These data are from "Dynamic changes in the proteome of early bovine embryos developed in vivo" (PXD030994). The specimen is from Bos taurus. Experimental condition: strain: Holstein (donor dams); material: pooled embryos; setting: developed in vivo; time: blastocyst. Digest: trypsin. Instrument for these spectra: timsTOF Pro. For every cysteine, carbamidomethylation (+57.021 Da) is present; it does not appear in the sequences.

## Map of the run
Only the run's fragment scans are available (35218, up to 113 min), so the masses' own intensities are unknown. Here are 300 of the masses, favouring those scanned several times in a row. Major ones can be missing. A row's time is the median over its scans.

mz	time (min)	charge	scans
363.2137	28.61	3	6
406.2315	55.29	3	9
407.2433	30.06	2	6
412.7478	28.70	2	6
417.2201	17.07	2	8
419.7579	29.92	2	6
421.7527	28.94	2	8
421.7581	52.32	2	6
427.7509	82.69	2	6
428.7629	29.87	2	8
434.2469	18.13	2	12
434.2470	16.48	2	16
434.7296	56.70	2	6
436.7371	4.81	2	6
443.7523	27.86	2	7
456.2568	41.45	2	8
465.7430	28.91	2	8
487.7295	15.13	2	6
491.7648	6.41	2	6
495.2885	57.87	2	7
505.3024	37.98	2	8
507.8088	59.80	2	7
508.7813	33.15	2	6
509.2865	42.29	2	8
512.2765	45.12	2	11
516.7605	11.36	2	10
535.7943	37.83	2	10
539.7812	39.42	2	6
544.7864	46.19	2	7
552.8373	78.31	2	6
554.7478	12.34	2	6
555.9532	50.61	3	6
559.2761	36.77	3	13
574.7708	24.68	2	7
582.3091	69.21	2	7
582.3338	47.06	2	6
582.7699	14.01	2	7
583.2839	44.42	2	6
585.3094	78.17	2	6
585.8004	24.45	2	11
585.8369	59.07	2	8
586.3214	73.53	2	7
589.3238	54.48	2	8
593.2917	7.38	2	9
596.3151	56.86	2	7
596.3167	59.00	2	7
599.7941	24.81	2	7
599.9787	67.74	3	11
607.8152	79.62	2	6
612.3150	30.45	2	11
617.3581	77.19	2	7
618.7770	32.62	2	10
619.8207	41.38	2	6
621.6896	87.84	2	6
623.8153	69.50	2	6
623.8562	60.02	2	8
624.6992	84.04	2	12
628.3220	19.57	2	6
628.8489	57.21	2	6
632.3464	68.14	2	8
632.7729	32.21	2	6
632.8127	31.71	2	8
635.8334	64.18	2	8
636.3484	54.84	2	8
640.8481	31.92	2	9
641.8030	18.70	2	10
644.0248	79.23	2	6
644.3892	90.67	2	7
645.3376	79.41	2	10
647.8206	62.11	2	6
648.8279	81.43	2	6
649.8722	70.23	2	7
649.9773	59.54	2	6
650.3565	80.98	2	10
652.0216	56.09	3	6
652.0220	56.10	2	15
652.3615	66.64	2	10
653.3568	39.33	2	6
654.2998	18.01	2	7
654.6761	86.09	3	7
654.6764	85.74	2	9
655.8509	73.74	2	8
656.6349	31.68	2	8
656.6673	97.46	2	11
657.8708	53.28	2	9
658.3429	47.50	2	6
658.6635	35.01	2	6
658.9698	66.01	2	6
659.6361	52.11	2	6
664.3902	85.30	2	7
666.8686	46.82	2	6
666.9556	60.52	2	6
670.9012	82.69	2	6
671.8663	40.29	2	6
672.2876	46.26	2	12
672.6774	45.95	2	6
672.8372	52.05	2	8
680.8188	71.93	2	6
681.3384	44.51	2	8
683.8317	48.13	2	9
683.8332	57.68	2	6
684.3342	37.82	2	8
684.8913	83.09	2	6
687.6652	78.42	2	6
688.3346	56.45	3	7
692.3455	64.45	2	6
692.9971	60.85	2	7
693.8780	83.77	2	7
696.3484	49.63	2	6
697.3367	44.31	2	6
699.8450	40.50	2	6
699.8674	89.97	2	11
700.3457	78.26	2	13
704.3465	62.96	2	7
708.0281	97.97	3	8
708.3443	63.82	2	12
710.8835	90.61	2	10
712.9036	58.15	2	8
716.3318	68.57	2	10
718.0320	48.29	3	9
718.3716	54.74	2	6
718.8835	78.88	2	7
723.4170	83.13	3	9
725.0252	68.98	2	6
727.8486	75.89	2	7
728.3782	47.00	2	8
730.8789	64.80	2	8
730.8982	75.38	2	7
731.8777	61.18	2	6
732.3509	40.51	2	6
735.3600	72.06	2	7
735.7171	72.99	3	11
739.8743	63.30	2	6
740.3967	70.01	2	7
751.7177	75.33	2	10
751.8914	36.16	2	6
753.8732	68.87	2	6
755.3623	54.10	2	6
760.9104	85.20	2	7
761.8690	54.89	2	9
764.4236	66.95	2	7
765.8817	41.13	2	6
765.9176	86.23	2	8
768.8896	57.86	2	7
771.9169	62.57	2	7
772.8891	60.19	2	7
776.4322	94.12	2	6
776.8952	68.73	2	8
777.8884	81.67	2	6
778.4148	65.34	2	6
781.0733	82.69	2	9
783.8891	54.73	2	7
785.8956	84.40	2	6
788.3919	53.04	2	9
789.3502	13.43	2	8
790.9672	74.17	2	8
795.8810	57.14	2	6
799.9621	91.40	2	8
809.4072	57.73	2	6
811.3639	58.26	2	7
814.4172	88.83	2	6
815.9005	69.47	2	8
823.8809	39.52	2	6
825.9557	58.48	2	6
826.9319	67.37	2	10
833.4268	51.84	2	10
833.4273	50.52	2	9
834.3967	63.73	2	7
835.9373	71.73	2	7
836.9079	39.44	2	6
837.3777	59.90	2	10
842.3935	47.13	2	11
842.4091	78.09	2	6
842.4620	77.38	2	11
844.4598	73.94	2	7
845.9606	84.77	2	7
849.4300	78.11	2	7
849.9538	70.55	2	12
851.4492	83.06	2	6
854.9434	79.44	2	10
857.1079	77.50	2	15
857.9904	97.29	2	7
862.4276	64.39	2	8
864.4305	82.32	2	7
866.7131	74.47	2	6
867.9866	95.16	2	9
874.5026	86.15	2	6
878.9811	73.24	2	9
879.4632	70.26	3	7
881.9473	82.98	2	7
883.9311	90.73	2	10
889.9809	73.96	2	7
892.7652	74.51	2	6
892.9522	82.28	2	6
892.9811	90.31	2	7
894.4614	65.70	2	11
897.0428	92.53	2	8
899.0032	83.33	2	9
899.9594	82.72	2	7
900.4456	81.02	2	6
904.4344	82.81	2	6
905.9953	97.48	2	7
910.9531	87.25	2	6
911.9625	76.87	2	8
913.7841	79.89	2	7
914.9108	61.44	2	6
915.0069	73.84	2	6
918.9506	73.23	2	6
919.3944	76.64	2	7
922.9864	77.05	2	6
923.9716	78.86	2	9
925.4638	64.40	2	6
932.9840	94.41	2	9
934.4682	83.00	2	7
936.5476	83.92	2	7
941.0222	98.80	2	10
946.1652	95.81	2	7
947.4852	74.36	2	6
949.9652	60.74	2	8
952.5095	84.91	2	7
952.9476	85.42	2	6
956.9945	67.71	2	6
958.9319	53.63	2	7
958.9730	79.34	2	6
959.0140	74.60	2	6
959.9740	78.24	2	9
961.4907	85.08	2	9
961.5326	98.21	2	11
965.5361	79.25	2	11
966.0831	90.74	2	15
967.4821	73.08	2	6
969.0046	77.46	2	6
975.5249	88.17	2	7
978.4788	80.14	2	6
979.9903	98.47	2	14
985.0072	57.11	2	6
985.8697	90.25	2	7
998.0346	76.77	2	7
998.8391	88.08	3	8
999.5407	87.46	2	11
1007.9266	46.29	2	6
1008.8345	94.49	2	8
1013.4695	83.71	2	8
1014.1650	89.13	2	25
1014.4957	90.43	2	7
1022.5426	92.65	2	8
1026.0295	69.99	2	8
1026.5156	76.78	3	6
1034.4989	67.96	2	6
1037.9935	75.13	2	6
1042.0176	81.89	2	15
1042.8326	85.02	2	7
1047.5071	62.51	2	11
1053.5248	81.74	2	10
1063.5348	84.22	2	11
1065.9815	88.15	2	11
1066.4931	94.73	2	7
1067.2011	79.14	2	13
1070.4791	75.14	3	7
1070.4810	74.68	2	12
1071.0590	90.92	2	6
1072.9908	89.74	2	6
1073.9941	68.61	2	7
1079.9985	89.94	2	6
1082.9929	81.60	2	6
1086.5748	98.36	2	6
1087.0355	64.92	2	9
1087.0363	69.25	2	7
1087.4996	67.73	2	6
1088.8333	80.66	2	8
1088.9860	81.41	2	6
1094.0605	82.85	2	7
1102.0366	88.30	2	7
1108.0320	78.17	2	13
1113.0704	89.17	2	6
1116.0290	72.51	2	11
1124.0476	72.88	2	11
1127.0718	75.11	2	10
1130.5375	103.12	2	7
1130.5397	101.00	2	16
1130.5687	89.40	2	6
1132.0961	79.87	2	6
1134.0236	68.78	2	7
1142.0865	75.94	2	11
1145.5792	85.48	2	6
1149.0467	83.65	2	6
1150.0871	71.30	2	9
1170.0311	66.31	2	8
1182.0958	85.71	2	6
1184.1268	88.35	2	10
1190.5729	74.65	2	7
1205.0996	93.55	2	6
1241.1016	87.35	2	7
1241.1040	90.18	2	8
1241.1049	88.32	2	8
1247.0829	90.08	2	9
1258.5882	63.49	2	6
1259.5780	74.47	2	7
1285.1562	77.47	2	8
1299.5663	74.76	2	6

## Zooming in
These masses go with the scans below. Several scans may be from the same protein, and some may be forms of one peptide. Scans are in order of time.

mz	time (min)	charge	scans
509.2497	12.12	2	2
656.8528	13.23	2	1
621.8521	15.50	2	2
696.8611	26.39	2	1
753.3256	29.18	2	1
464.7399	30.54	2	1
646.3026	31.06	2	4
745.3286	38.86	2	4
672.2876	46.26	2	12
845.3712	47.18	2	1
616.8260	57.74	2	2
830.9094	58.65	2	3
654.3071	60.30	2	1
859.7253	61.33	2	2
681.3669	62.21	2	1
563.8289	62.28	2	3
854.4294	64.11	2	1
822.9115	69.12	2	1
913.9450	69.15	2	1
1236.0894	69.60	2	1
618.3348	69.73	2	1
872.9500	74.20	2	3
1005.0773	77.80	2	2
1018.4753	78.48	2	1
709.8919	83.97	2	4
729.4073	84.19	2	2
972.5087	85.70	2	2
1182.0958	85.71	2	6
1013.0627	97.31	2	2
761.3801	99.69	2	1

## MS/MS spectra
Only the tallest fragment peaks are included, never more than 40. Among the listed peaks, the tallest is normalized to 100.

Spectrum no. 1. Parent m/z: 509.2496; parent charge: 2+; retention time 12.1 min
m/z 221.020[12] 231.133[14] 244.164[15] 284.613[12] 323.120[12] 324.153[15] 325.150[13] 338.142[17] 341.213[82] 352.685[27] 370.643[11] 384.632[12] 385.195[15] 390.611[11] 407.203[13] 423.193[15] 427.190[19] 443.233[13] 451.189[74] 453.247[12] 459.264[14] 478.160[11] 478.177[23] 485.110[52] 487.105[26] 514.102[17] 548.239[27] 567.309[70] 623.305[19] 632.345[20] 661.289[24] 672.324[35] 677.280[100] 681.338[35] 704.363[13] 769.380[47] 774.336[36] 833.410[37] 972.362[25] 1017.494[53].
Peak labels: y2 244.164 | internal-PEP 324.153 | internal-AEH 338.142 | y3 341.213 | y6^2 352.685 | a4 423.193 | b8-18^2 427.190 | b4 451.189 | b5 548.239 | y5 567.309 | b6 677.280 | y6 704.363 | b7 774.336 | y7 833.410 | p 1017.494
Putative peptide: [Acetyl]-AAEHPEPPK (confidence 0.99)
Protein: Splicing factor 3b subunit 2 (SF3B2, F1MC31)

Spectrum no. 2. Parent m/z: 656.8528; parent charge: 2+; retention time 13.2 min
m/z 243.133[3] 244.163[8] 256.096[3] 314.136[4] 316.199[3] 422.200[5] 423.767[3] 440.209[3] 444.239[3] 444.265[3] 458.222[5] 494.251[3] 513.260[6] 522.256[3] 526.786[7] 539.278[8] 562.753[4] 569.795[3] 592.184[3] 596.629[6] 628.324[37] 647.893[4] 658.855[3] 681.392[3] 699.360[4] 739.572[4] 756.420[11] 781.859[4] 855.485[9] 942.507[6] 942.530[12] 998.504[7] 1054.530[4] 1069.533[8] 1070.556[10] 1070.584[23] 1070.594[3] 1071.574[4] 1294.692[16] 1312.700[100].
Peak labels: b2 243.133 | y2 244.163 | b4-18 440.209 | y4 444.239 | b4 458.222 | y5-18 513.260 | y10-18^2 526.786 | b5-18 539.278 | y6 628.324 | y7 756.420 | y8 855.485 | y9 942.530 | b9 998.504 | b10 1069.533 | y10 1070.584 | p 1312.700
Putative peptide: ELQSVKPSEAPK (confidence 0.99)
Protein: G-patch domain and KOW motifs-containing protein (GPKOW, A0A3Q1LQN8)

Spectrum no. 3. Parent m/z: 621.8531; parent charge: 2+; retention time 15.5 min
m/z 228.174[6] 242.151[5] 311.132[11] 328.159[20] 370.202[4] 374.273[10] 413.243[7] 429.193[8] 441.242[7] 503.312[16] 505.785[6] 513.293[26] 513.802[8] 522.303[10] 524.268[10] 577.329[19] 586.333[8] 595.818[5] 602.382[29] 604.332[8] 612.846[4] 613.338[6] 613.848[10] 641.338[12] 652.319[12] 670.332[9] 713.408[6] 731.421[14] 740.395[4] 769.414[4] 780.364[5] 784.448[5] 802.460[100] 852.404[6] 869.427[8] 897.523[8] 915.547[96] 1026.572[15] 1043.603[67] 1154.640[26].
Peak labels: b3-17 311.132 | b3 328.159 | y3 374.273 | internal-AEVE 429.193 | b4 441.242 | y4 503.312 | y9-18^2 513.293 | y9^2 522.303 | y10-18^2 577.329 | y10^2 586.333 | y5 602.382 | p-18^2 612.846 | p-17^2 613.338 | y6-18 713.408 | y6 731.421 | b7 740.395 | y7-18 784.448 | y7 802.460 | b8-17 852.404 | b8 869.427 | y8-18 897.523 | y8 915.547 | y9-17 1026.572 | y9 1043.603 | y10-17 1154.640
Putative peptide: AQQLAEVEVKK (confidence 0.99)
Protein: Major vault protein (MVP, Q3SYU9)

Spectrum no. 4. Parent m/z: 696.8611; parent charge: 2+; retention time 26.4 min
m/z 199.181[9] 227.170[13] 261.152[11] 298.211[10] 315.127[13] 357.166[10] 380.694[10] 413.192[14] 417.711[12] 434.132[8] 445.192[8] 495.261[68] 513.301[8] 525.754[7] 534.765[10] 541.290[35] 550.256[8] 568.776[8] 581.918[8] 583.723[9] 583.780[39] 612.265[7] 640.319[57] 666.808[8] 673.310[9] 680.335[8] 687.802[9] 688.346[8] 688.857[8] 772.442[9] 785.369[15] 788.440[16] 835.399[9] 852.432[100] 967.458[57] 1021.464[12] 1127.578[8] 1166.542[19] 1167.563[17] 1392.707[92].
Peak labels: a2 199.181 | b2 227.170 | y2 261.152 | b3 298.211 | internal-AQD 315.127 | y4 495.261 | b5 541.290 | y10^2 583.780 | y11^2 640.319 | p-17^2 688.346 | b7 785.369 | y7-17 835.399 | y7 852.432 | y8 967.458 | y10 1166.542 | p 1392.707
Putative peptide: ILAQDPM[Oxidation]LPHNK (confidence 0.99)
Protein: a variant or close relative of Cadherin-1 (CDH1, Q6R8F2)

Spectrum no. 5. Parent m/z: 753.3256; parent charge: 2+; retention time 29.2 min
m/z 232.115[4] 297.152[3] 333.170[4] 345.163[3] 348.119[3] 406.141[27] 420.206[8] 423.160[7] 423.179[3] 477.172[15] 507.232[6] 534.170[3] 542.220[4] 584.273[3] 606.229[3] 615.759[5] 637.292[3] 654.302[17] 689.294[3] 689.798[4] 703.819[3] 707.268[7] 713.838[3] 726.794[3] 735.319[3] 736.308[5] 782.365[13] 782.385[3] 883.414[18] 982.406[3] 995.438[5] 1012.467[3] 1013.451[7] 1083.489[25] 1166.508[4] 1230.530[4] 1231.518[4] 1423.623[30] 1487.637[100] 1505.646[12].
Peak labels: y3 333.170 | internal-M[Oxidation]AE 348.119 | b3-17 406.141 | y4 420.206 | b3 423.160 | b4-17 477.172 | y5 507.232 | b5-17 606.229 | y11^2 615.759 | y6-17 637.292 | y6 654.302 | y12^2 689.294 | y12^2 M+1 689.798 | b6-17 707.268 | y7 782.365 | y8 883.414 | b8-17 982.406 | y9-17 995.438 | y9 1012.467 | y10 1083.489 | b11-64 1166.508 | b11 1230.530 | p 1505.646
Putative peptide: QFM[Oxidation]AETQFSSGEK (confidence 0.99)
Protein: Caprin-1 (CAPRIN1, Q1LZB6)

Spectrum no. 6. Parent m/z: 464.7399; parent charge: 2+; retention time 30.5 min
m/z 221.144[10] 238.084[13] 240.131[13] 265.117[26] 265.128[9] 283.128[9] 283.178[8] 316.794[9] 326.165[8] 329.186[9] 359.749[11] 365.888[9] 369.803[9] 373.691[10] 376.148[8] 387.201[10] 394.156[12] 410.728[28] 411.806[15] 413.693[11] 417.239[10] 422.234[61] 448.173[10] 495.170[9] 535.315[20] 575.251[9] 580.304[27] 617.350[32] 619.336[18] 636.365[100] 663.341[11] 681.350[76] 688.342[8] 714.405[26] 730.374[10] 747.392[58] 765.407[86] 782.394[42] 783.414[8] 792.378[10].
Peak labels: a2 265.117 | b3-18 376.148 | b3 394.156 | y3 422.234 | y4 535.315 | y5-17 619.336 | y5 636.365 | y6-18 747.392 | y6 765.407
Putative peptide: YETLFQK (confidence 0.99)
Protein: Mitochondrial adenyl nucleotide antiporter SLC25A24 (SLC25A24, A5PJZ1)

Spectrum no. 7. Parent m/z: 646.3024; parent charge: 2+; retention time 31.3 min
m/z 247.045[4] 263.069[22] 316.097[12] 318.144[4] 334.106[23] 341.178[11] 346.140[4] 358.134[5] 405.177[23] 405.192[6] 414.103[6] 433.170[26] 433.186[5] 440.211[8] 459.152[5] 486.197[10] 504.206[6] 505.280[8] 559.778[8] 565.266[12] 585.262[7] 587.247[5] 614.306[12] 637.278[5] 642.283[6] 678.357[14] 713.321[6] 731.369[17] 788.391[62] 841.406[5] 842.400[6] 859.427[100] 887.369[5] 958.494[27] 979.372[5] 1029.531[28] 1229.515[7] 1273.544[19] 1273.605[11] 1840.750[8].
Peak labels: b2 263.069 | b3-18 316.097 | internal-M[Oxidation]AV 318.144 | b3 334.106 | a4 405.177 | b4 433.170 | b5-64 440.211 | b5-18 486.197 | b5 504.206 | y4 505.280 | internal-PEMQV 585.262 | y6 731.369 | y7 788.391 | y8-17 842.400 | y8 859.427 | y9 958.494 | y10 1029.531
Putative peptide: DM[Oxidation]AVAGPEMQVK (confidence 0.99)
Protein: Major vault protein (MVP, Q3SYU9)

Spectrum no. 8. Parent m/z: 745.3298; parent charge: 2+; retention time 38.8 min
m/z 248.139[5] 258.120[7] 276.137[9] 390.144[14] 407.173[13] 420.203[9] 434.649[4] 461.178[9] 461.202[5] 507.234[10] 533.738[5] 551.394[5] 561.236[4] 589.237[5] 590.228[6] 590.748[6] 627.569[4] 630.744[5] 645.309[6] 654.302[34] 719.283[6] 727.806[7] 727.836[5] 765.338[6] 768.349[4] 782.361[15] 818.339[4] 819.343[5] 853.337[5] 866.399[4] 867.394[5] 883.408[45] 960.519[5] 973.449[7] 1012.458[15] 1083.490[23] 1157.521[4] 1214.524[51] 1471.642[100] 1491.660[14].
Against scan 5, this peptide measures about 15.99 Da lighter. Recurring here: that scan's y4, y5, y6, y7, y8, y9 and y10. Moved by the same mass: scan 5's b3 to 407.173, b11 to 1214.524.
Peak labels: a2 248.139 | b2-18 258.120 | b2 276.137 | b3-17 390.144 | b3 407.173 | y4 420.203 | b4-17 461.178 | y5 507.234 | y10-17^2 533.738 | b5-18 589.237 | b5-17 590.228 | y6 654.302 | y7-17 765.338 | y7 782.361 | b7-18 818.339 | b7-17 819.343 | y8-17 866.399 | y8 883.408 | y9 1012.458 | y10 1083.490 | b11 1214.524
Putative peptide: QFMAETQFSSGEK (confidence 0.99)
Protein: Caprin-1 (CAPRIN1, Q1LZB6)

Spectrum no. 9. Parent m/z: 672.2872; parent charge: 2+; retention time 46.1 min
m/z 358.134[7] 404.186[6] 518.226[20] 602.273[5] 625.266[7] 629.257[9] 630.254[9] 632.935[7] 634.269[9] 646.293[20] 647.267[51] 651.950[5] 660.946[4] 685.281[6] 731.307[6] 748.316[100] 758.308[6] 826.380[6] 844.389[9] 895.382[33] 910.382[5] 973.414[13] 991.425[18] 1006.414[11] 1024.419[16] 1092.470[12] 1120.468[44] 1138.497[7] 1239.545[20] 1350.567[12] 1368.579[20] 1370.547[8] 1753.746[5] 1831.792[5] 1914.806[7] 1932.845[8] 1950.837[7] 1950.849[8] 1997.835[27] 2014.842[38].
Peak labels: y5-17 602.273 | b8 895.382 | y8 973.414 | b9-18 991.425
Putative peptide: IPCHCGAVNCR (confidence 0.60); other (confidence 0.40)
Protein: Histone-lysine N-methyltransferase 2C (KMT2C, A0AAA9TQW6), if the peptide is right

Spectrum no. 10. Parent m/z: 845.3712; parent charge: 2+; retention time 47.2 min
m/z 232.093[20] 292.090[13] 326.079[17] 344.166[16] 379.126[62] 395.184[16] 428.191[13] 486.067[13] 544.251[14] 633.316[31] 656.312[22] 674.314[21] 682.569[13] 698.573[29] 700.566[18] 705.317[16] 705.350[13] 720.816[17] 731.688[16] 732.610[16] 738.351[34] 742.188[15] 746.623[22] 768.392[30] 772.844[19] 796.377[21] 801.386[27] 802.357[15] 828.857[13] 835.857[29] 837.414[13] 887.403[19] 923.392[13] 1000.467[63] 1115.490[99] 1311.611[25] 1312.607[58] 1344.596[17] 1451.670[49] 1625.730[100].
Peak labels: b3 232.093 | b4 379.126 | y5 633.316 | y11^2 656.312 | y12-18^2 720.816 | y6 796.377 | y8 1000.467 | y9 1115.490 | y11 1311.611 | y13-64 1451.670
Putative peptide: SSGM[Oxidation]PVDGFYTEEVR (confidence 0.90)
Protein: Cancer-related nucleoside-triphosphatase homolog (NTPCR, Q1LZ78)

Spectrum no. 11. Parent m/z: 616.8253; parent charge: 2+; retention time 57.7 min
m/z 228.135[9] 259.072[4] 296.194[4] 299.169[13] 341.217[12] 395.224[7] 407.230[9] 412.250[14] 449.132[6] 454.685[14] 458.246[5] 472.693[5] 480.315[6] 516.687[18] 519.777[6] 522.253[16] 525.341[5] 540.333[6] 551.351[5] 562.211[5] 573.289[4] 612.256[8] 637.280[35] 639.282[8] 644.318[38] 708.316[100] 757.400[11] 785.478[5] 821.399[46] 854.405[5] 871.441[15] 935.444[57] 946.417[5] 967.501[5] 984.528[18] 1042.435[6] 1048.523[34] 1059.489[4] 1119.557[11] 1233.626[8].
Peak labels: internal-ALN 299.169 | internal-LNI 341.217 | b4-17 395.224 | y3 407.230 | b4 412.250 | internal-ADDM[Oxidation] 449.132 | y4 522.253 | b5 525.341 | y5 637.280 | y6-64 644.318 | y6 708.316 | y7-64 757.400 | y7 821.399 | y8-64 871.441 | y8 935.444 | y9-64 984.528 | y9 1048.523 | y10 1119.557
Putative peptide: LALNIADDM[Oxidation]LK (confidence 0.99)
Protein: 2-amino-3-ketobutyrate coenzyme A ligase, mitochondrial (GCAT, Q0P5L8)

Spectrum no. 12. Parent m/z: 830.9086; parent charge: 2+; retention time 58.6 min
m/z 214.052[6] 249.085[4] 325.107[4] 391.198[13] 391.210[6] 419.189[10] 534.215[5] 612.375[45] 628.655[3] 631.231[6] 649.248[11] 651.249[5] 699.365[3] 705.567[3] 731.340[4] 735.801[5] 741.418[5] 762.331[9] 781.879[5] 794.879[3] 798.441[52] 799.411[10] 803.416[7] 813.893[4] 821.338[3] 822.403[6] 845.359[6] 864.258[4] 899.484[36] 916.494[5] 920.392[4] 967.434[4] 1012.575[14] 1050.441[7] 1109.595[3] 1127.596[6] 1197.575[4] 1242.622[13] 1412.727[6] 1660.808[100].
Peak labels: b2 249.085 | a4 391.198 | y7-17^2 391.210 | b4 419.189 | b5 534.215 | y5 612.375 | b6-18 631.231 | b6 649.248 | y6 741.418 | b7 762.331 | y7 798.441 | p-17^2 822.403 | b8-18 845.359 | y8 899.484 | b9 920.392 | y9 1012.575 | y10-18 1109.595 | y10 1127.596 | y11 1242.622 | y13 1412.727 | p 1660.808
Putative peptide: TM[Oxidation]GIDDLTGEPLVQR (confidence 0.99)
Protein: GTP:AMP phosphotransferase AK3, mitochondrial (AK3, P08760)

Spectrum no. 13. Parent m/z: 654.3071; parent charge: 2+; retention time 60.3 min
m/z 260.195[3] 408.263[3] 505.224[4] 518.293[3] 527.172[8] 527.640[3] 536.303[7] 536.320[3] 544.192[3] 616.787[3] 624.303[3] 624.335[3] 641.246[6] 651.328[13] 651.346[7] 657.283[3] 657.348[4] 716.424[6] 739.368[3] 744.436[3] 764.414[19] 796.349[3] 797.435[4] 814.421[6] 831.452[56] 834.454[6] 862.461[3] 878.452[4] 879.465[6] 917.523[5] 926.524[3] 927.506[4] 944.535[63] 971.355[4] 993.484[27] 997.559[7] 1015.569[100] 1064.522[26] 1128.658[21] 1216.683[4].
Peak labels: y2 260.195 | internal-LDEF 505.224 | y4-18 518.293 | b6-17 527.172 | y4 536.303 | b6 544.192 | y11-18^2 616.787 | y5 651.328 | b7 657.283 | y6 764.414 | y7 878.452 | y8 993.484 | y9 1064.522
Putative peptide: GGEADNLDEFLK (confidence 0.99)
Protein: Double-strand-break repair protein rad21 homolog (RAD21, Q3SWX9)

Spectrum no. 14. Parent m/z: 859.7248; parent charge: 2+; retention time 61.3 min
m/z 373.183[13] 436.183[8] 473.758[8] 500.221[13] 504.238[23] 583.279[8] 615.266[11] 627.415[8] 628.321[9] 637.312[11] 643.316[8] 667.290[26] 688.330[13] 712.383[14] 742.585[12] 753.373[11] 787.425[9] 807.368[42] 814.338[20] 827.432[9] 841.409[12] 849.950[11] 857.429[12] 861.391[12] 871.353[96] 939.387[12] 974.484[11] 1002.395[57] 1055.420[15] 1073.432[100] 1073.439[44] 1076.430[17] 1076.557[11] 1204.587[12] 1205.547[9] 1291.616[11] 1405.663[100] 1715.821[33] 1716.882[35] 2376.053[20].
Peak labels: none made
Putative peptide: no reliable match

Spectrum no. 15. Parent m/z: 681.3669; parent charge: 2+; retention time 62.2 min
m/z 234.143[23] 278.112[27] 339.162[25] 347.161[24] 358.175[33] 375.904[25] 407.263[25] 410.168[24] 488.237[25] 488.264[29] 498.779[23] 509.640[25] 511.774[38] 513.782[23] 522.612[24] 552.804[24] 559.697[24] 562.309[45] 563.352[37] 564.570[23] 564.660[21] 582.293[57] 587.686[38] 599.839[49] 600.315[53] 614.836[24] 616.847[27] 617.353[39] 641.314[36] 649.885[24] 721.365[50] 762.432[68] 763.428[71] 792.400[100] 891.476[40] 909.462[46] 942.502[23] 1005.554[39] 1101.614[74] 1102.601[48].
Peak labels: y2 234.143 | b3 358.175 | internal-PPIV 407.263 | y12^2 599.839 | y7 721.365 | y8 792.400 | y9 891.476 | y11 1101.614
Putative peptide: YPPIVASLTADSK (confidence 0.99)
Protein: Large ribosomal subunit protein mL65 (MRPS30, P82924)

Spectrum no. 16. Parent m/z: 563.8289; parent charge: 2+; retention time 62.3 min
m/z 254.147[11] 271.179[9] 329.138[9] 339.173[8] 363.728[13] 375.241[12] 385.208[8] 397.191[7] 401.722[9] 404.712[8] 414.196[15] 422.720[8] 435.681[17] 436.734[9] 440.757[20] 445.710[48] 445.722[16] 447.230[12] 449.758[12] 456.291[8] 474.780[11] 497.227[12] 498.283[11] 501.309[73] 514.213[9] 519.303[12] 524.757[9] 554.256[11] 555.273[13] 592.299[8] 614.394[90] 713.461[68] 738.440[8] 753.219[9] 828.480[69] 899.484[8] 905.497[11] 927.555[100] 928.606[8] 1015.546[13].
Peak labels: b4 414.196 | y5 501.309 | y10-18^2 519.303 | y6 614.394 | y7 713.461 | y8 828.480 | y9 927.555
Putative peptide: AQVDVLAAALR (confidence 0.99)
Protein: Serine/threonine-protein phosphatase 4 regulatory subunit 1 (PPP4R1, A0AAA9RZ41)

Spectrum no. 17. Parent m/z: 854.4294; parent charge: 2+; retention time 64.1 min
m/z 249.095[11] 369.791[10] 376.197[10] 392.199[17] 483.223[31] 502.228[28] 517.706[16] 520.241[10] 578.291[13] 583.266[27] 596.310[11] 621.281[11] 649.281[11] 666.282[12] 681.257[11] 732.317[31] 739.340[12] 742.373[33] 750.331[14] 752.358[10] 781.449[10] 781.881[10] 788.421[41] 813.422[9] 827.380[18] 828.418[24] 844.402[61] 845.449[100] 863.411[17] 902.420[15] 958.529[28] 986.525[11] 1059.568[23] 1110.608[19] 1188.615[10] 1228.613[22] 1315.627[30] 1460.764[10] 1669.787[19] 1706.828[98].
Peak labels: b5-18 502.228 | b5 520.241 | y5 578.291 | b6 649.281 | b7-18 732.317 | b7 750.331 | y8-64 781.449 | y7 788.421 | y8-17 828.418 | y8 845.449 | b8 863.411 | b9-18 902.420 | y9 958.529 | y10 1059.568 | y11 1188.615
Putative peptide: TM[Oxidation]ASLETIGPLINGM[Oxidation]K (confidence 0.90)
Protein: DnaJ heat shock protein family (Hsp40) member C13 (DNAJC13, A0AAA9SZH0)

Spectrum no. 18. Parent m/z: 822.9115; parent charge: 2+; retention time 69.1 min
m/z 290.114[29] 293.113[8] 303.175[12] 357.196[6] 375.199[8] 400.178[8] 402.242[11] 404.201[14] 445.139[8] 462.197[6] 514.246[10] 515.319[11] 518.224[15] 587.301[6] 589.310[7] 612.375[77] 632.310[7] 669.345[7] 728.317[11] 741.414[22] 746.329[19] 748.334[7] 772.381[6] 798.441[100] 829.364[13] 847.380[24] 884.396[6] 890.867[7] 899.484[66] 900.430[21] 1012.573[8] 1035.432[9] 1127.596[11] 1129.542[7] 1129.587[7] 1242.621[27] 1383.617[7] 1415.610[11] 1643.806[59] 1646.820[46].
Compared with scan 12, the neutral mass is about 15.99 Da lighter. The peaks in common include that scan's y5, y6, y7, y8, y9, y10 and y11. Moved by the same mass: that scan's b5 to 518.224, b7 to 746.329.
Peak labels: b3 290.114 | y2 303.175 | y3 402.242 | b5 518.224 | y5 612.375 | y12-18^2 669.345 | b7-18 728.317 | y6 741.414 | b7 746.329 | y14^2 772.381 | y7 798.441 | b8-18 829.364 | b8 847.380 | y8 899.484 | y9 1012.573 | y10 1127.596 | y11 1242.621
Putative peptide: TMGIDDLTGEPLVQR (confidence 0.99)
Protein: GTP:AMP phosphotransferase AK3, mitochondrial (AK3, P08760)

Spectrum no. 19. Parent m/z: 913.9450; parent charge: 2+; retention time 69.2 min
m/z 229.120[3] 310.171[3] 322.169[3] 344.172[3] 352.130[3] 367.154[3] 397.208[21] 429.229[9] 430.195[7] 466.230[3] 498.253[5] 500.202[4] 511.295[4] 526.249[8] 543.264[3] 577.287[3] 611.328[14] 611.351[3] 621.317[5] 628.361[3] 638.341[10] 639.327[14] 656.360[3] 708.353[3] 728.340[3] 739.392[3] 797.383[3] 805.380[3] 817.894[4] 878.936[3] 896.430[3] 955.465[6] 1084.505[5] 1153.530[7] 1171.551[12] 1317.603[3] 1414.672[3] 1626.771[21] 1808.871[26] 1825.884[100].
Peak labels: y2 310.171 | y3 397.208 | b4 429.229 | b5-17 526.249 | b5 543.264 | y5-17 621.317 | a6 628.361 | y5 638.341 | b6-17 639.327 | b6 656.360 | y6 739.392 | y14-17^2 805.380 | y8 955.465 | y9 1084.505 | y10-18 1153.530 | y10 1171.551 | b12 1317.603 | y14 1626.771
Putative peptide: LSLDNLSEDTTQLSYK (confidence 0.99)
Protein: Histone-lysine N-methyltransferase 2C (KMT2C, A0AAA9TQW6)

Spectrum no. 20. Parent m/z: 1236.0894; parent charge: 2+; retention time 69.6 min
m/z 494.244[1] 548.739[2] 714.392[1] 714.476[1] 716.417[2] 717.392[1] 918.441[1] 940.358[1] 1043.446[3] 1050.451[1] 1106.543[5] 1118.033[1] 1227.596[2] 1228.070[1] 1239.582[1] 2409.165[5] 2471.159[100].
Peak labels: b4 494.244 | y6 714.392 | b8 1043.446 | p-17^2 1227.596 | b10 1239.582
Putative peptide: VWAHYEEQPVEELM[Oxidation]PVLEEK (confidence 0.60); other (confidence 0.40)
Protein: Staphylococcal nuclease domain-containing protein 1 (SND1, Q863B3), if the peptide is right

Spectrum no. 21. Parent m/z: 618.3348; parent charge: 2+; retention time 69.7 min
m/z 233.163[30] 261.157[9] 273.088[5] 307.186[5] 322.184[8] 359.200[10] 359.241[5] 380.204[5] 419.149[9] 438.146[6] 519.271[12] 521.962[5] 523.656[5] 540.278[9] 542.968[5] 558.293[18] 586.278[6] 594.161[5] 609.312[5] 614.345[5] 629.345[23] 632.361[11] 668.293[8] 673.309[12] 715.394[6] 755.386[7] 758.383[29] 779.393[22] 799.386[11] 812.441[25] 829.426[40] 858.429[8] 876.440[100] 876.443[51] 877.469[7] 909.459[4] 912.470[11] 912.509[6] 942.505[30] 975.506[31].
Peak labels: a2 233.163 | b2 261.157 | y5 519.271 | internal-PM[Oxidation]LTV 558.293 | y6-18 614.345 | y6 632.361 | y7-64 715.394 | y7 779.393 | y8-64 812.441 | y8-18 858.429 | y8 876.443 | y9 975.506
Putative peptide: FIVPM[Oxidation]LTVDGK (confidence 0.99)
Protein: Aldo-keto reductase family 1 member A1 (AKR1A1, Q3ZCJ2)
Likely also present: IGGVQQDTILAEGLHFR/3 at m/z 618.66, with y2 322.184 | y5 629.345 | y6 758.383 | b8 799.386 | y7 829.426 | b9 912.470 | y8 942.505

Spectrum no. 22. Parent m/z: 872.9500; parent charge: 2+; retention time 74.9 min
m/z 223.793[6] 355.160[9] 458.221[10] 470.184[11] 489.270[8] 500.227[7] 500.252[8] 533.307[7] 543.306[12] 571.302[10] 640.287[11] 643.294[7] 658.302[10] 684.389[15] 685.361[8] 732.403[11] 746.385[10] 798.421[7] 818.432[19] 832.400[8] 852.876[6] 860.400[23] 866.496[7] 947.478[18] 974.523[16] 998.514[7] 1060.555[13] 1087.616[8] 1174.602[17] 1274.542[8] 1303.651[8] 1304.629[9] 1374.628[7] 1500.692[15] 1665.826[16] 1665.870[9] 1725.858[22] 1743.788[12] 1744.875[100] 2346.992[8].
Peak labels: internal-LSQE 458.221 | y4 489.270 | a5 543.306 | b5 571.302 | b6 685.361 | b7 798.421 | y7 818.432 | y8 947.478 | y9 1060.555 | y10 1174.602 | y11 1303.651 | y13-18 1500.692
Putative peptide: LLSQENLESELNSLR (confidence 0.90)
Protein: Centromere-associated protein E (CENPE, E1BG49)

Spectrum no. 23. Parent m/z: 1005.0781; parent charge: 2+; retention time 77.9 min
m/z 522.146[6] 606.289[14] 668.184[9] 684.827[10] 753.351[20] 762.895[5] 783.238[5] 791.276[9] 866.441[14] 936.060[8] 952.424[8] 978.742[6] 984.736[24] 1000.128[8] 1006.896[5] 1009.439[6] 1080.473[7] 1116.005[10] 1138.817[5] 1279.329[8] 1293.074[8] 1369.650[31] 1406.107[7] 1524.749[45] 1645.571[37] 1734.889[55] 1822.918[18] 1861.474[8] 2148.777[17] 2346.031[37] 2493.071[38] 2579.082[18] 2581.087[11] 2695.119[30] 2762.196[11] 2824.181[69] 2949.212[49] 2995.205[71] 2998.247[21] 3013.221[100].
Peak labels: none made
Putative peptide: unknown

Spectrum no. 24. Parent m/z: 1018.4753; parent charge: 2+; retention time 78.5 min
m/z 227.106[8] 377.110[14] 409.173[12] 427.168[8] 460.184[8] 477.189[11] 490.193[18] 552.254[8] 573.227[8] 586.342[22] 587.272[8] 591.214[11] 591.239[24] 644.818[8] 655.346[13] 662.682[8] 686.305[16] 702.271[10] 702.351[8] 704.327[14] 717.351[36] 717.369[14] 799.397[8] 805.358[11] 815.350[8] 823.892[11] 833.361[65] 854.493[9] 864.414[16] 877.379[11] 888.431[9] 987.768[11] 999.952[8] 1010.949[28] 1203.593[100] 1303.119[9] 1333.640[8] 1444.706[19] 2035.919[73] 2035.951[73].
Peak labels: b3 377.110 | b4 490.193 | b5-18 573.227 | b5 591.239 | b6 704.327 | y7 717.351 | b7-18 815.350 | b7 833.361 | y8 864.414 | y11 1203.593 | p 2035.951
Putative peptide: DM[Oxidation]NLTLEPEIFPAATDSR (confidence 0.90)
Protein: N-acyl-aliphatic-L-amino acid amidohydrolase (ACY1, F1MR63)

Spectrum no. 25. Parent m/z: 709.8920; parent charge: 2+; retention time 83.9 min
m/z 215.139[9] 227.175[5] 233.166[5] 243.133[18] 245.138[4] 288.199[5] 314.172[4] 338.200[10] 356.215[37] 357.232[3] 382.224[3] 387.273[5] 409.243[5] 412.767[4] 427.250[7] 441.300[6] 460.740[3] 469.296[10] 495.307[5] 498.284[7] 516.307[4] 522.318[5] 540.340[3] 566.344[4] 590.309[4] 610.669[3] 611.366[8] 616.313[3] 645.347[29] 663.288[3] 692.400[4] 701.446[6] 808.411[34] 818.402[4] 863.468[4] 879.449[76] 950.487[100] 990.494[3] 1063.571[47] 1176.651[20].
Peak labels: a2 215.139 | internal-LL 227.175 | b2 243.133 | y2 288.199 | b3-18 338.200 | b3 356.215 | y3 387.273 | internal-ELLA 427.250 | a4 441.300 | b4 469.296 | y4 516.307 | b5-18 522.318 | b5 540.340 | b6 611.366 | y5 645.347 | y6 808.411 | y7 879.449 | y8 950.487 | y9 1063.571 | y10 1176.651
Putative peptide: LELLAAYEEVIR (confidence 0.99)
Protein: Drebrin (DBN1, A0A3S5ZP47)

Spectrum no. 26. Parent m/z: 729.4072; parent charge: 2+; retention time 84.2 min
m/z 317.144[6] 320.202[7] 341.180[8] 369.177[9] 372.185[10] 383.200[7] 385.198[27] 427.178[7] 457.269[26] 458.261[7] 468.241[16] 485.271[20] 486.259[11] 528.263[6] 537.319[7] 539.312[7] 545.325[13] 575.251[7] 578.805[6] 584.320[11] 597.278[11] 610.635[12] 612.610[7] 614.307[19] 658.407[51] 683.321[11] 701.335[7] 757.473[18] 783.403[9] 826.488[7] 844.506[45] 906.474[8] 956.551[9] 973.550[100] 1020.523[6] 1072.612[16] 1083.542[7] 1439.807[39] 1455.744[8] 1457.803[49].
Peak labels: b4-17 369.177 | internal-GTNV 372.185 | a5 457.269 | b5-17 468.241 | b5 485.271 | y5 545.325 | b6-17 597.278 | b6 614.307 | y6 658.407 | b7-18 683.321 | b7 701.335 | y7 757.473 | y8-18 826.488 | y8 844.506 | y9 973.550 | y10 1072.612 | p 1457.803
Putative peptide: LGTNVESVLDAVIK (confidence 0.90)
Protein: Translation factor GUF1, mitochondrial (GUF1, A6QLJ3)

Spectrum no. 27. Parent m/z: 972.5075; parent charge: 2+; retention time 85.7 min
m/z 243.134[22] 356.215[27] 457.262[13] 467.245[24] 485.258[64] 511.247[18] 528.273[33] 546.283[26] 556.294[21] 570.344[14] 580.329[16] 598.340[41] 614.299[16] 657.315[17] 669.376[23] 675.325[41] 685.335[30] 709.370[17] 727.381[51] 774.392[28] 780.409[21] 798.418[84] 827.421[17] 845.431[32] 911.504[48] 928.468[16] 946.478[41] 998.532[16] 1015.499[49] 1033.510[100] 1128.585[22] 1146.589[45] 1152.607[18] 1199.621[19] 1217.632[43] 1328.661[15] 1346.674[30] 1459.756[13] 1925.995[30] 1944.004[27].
Peak labels: b2 243.134 | b3 356.215 | a4 457.262 | b4-18 467.245 | b4 485.258 | y6-18 528.273 | y6 546.283 | a5 570.344 | b5-18 580.329 | b5 598.340 | y7-18 657.315 | y7 675.325 | b6-18 709.370 | b6 727.381 | y8 774.392 | b7-18 780.409 | b7 798.418 | y9-18 827.421 | y9 845.431 | b8 911.504 | y10-18 928.468 | y10 946.478 | b9 998.532 | y11-18 1015.499 | y11 1033.510 | y12-18 1128.585 | y12 1146.589 | b11-18 1152.607 | y13-18 1199.621 | y13 1217.632 | y14-18 1328.661 | y14 1346.674 | y15 1459.756 | p 1944.004
Putative peptide: ELLELEALSTAVESTGT[Dehydrated]AK (confidence 0.40); ELLELEALSTAVEST[Dehydrated]GTAK (confidence 0.40); ELLELEALSTAVES[Dehydrated]TGTAK (confidence 0.10)
Protein: Major vault protein (MVP, Q3SYU9)

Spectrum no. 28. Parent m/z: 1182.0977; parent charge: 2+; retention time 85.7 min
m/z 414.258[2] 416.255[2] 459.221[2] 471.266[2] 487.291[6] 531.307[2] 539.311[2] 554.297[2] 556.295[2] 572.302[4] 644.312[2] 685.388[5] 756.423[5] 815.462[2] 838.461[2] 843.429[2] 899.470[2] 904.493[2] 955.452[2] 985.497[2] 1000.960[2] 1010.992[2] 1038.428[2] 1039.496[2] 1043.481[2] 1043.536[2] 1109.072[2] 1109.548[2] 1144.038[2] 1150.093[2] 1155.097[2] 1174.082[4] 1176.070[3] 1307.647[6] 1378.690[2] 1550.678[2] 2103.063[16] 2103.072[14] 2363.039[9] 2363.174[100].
Peak labels: y3 416.255 | b4 459.221 | y4 487.291 | b5-18 554.297 | b5 572.302 | b6 685.388 | b7 756.423 | b9 985.497 | b10-17 1039.496 | y20-17^2 1043.536 | p-64^2 1150.093 | y12 1307.647 | y13 1378.690 | y20 2103.072 | p 2363.174
Putative peptide: M[Oxidation]LPTIIADNAGYDSADLVAQLR (confidence 0.90)
Protein: T-complex protein 1 subunit beta (CCT2, Q3ZBH0)

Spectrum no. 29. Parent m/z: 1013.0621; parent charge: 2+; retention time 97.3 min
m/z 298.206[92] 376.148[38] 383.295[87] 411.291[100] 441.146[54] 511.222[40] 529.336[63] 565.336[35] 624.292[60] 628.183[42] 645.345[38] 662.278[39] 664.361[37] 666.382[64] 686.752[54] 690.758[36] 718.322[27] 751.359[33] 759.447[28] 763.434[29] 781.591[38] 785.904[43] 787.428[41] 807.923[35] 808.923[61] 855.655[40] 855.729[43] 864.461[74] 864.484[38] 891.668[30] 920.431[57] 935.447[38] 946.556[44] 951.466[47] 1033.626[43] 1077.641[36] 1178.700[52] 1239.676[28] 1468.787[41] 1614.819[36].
Peak labels: b3 298.206 | b4 411.291 | y6 664.361 | y7 763.434 | y14^2 807.923 | y15^2 864.461 | y8 864.484 | y11 1239.676 | y14 1614.819
Putative peptide: ALLLPDYYLVTVM[Oxidation]LSGIK (confidence 0.90)
Protein: Staphylococcal nuclease domain-containing protein 1 (SND1, Q863B3)

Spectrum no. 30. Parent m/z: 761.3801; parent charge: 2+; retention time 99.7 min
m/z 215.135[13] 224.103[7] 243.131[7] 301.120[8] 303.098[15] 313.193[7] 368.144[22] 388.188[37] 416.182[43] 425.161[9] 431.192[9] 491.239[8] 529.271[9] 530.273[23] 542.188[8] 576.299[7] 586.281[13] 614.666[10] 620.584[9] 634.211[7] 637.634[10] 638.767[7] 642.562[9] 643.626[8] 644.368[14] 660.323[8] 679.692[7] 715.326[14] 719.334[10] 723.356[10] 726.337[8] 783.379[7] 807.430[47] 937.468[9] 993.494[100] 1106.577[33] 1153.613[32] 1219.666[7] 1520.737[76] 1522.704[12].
Peak labels: internal-EL 243.131 | b2 303.098 | a3 388.188 | b3 416.182 | b4 529.271 | b5 586.281 | y6 644.368 | b6 715.326 | y7 807.430 | y9 993.494 | y10 1106.577 | y11 1219.666
Putative peptide: [Acetyl]-MELLGEYIGLEGR (confidence 0.99)
Protein: EKC/KEOPS complex subunit GON7 (GON7, P0C8B3)

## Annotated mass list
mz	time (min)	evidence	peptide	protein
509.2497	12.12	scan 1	[Acetyl]-AAEHPEPPK	SF3B2
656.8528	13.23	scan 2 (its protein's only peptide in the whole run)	ELQSVKPSEAPK	GPKOW (rests on one peptide)
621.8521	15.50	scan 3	AQQLAEVEVKK	MVP
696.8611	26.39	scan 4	ILAQDPM[Oxidation]LPHNK	a variant or close relative of CDH1
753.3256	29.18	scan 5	QFM[Oxidation]AETQFSSGEK	CAPRIN1
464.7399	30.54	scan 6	YETLFQK	SLC25A24
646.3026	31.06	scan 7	DM[Oxidation]AVAGPEMQVK	MVP
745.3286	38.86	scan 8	QFMAETQFSSGEK	CAPRIN1
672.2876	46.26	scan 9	IPCHCGAVNCR (uncertain)	KMT2C, if the peptide is right
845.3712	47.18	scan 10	SSGM[Oxidation]PVDGFYTEEVR	NTPCR
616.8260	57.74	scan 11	LALNIADDM[Oxidation]LK	GCAT
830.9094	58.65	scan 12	TM[Oxidation]GIDDLTGEPLVQR	AK3
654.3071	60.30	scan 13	GGEADNLDEFLK	RAD21
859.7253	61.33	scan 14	unassigned	-
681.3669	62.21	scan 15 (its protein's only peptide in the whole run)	YPPIVASLTADSK	MRPS30 (rests on one peptide)
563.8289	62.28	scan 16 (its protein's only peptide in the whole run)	AQVDVLAAALR	PPP4R1 (rests on one peptide)
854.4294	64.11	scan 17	TM[Oxidation]ASLETIGPLINGM[Oxidation]K	DNAJC13
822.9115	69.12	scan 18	TMGIDDLTGEPLVQR	AK3
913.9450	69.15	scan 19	LSLDNLSEDTTQLSYK	KMT2C
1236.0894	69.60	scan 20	VWAHYEEQPVEELM[Oxidation]PVLEEK (uncertain)	SND1, if the peptide is right
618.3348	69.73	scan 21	FIVPM[Oxidation]LTVDGK	AKR1A1
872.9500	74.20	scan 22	LLSQENLESELNSLR	CENPE
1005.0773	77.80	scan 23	unassigned	-
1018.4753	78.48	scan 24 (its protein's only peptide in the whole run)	DM[Oxidation]NLTLEPEIFPAATDSR	ACY1 (rests on one peptide)
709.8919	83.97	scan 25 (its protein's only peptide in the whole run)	LELLAAYEEVIR	DBN1 (rests on one peptide)
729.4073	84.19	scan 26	LGTNVESVLDAVIK	GUF1
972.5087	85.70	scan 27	ELLELEALSTAVESTGT[Dehydrated]AK (site uncertain)	MVP
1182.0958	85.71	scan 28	M[Oxidation]LPTIIADNAGYDSADLVAQLR	CCT2
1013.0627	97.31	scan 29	ALLLPDYYLVTVM[Oxidation]LSGIK	SND1
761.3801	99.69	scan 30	[Acetyl]-MELLGEYIGLEGR	GON7

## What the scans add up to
- Scans 3, 7 and 27: 3 peptides of Major vault protein (MVP, Q3SYU9). These scans cover residues 705-723, 784-794 and 809-820 of its 890 residues.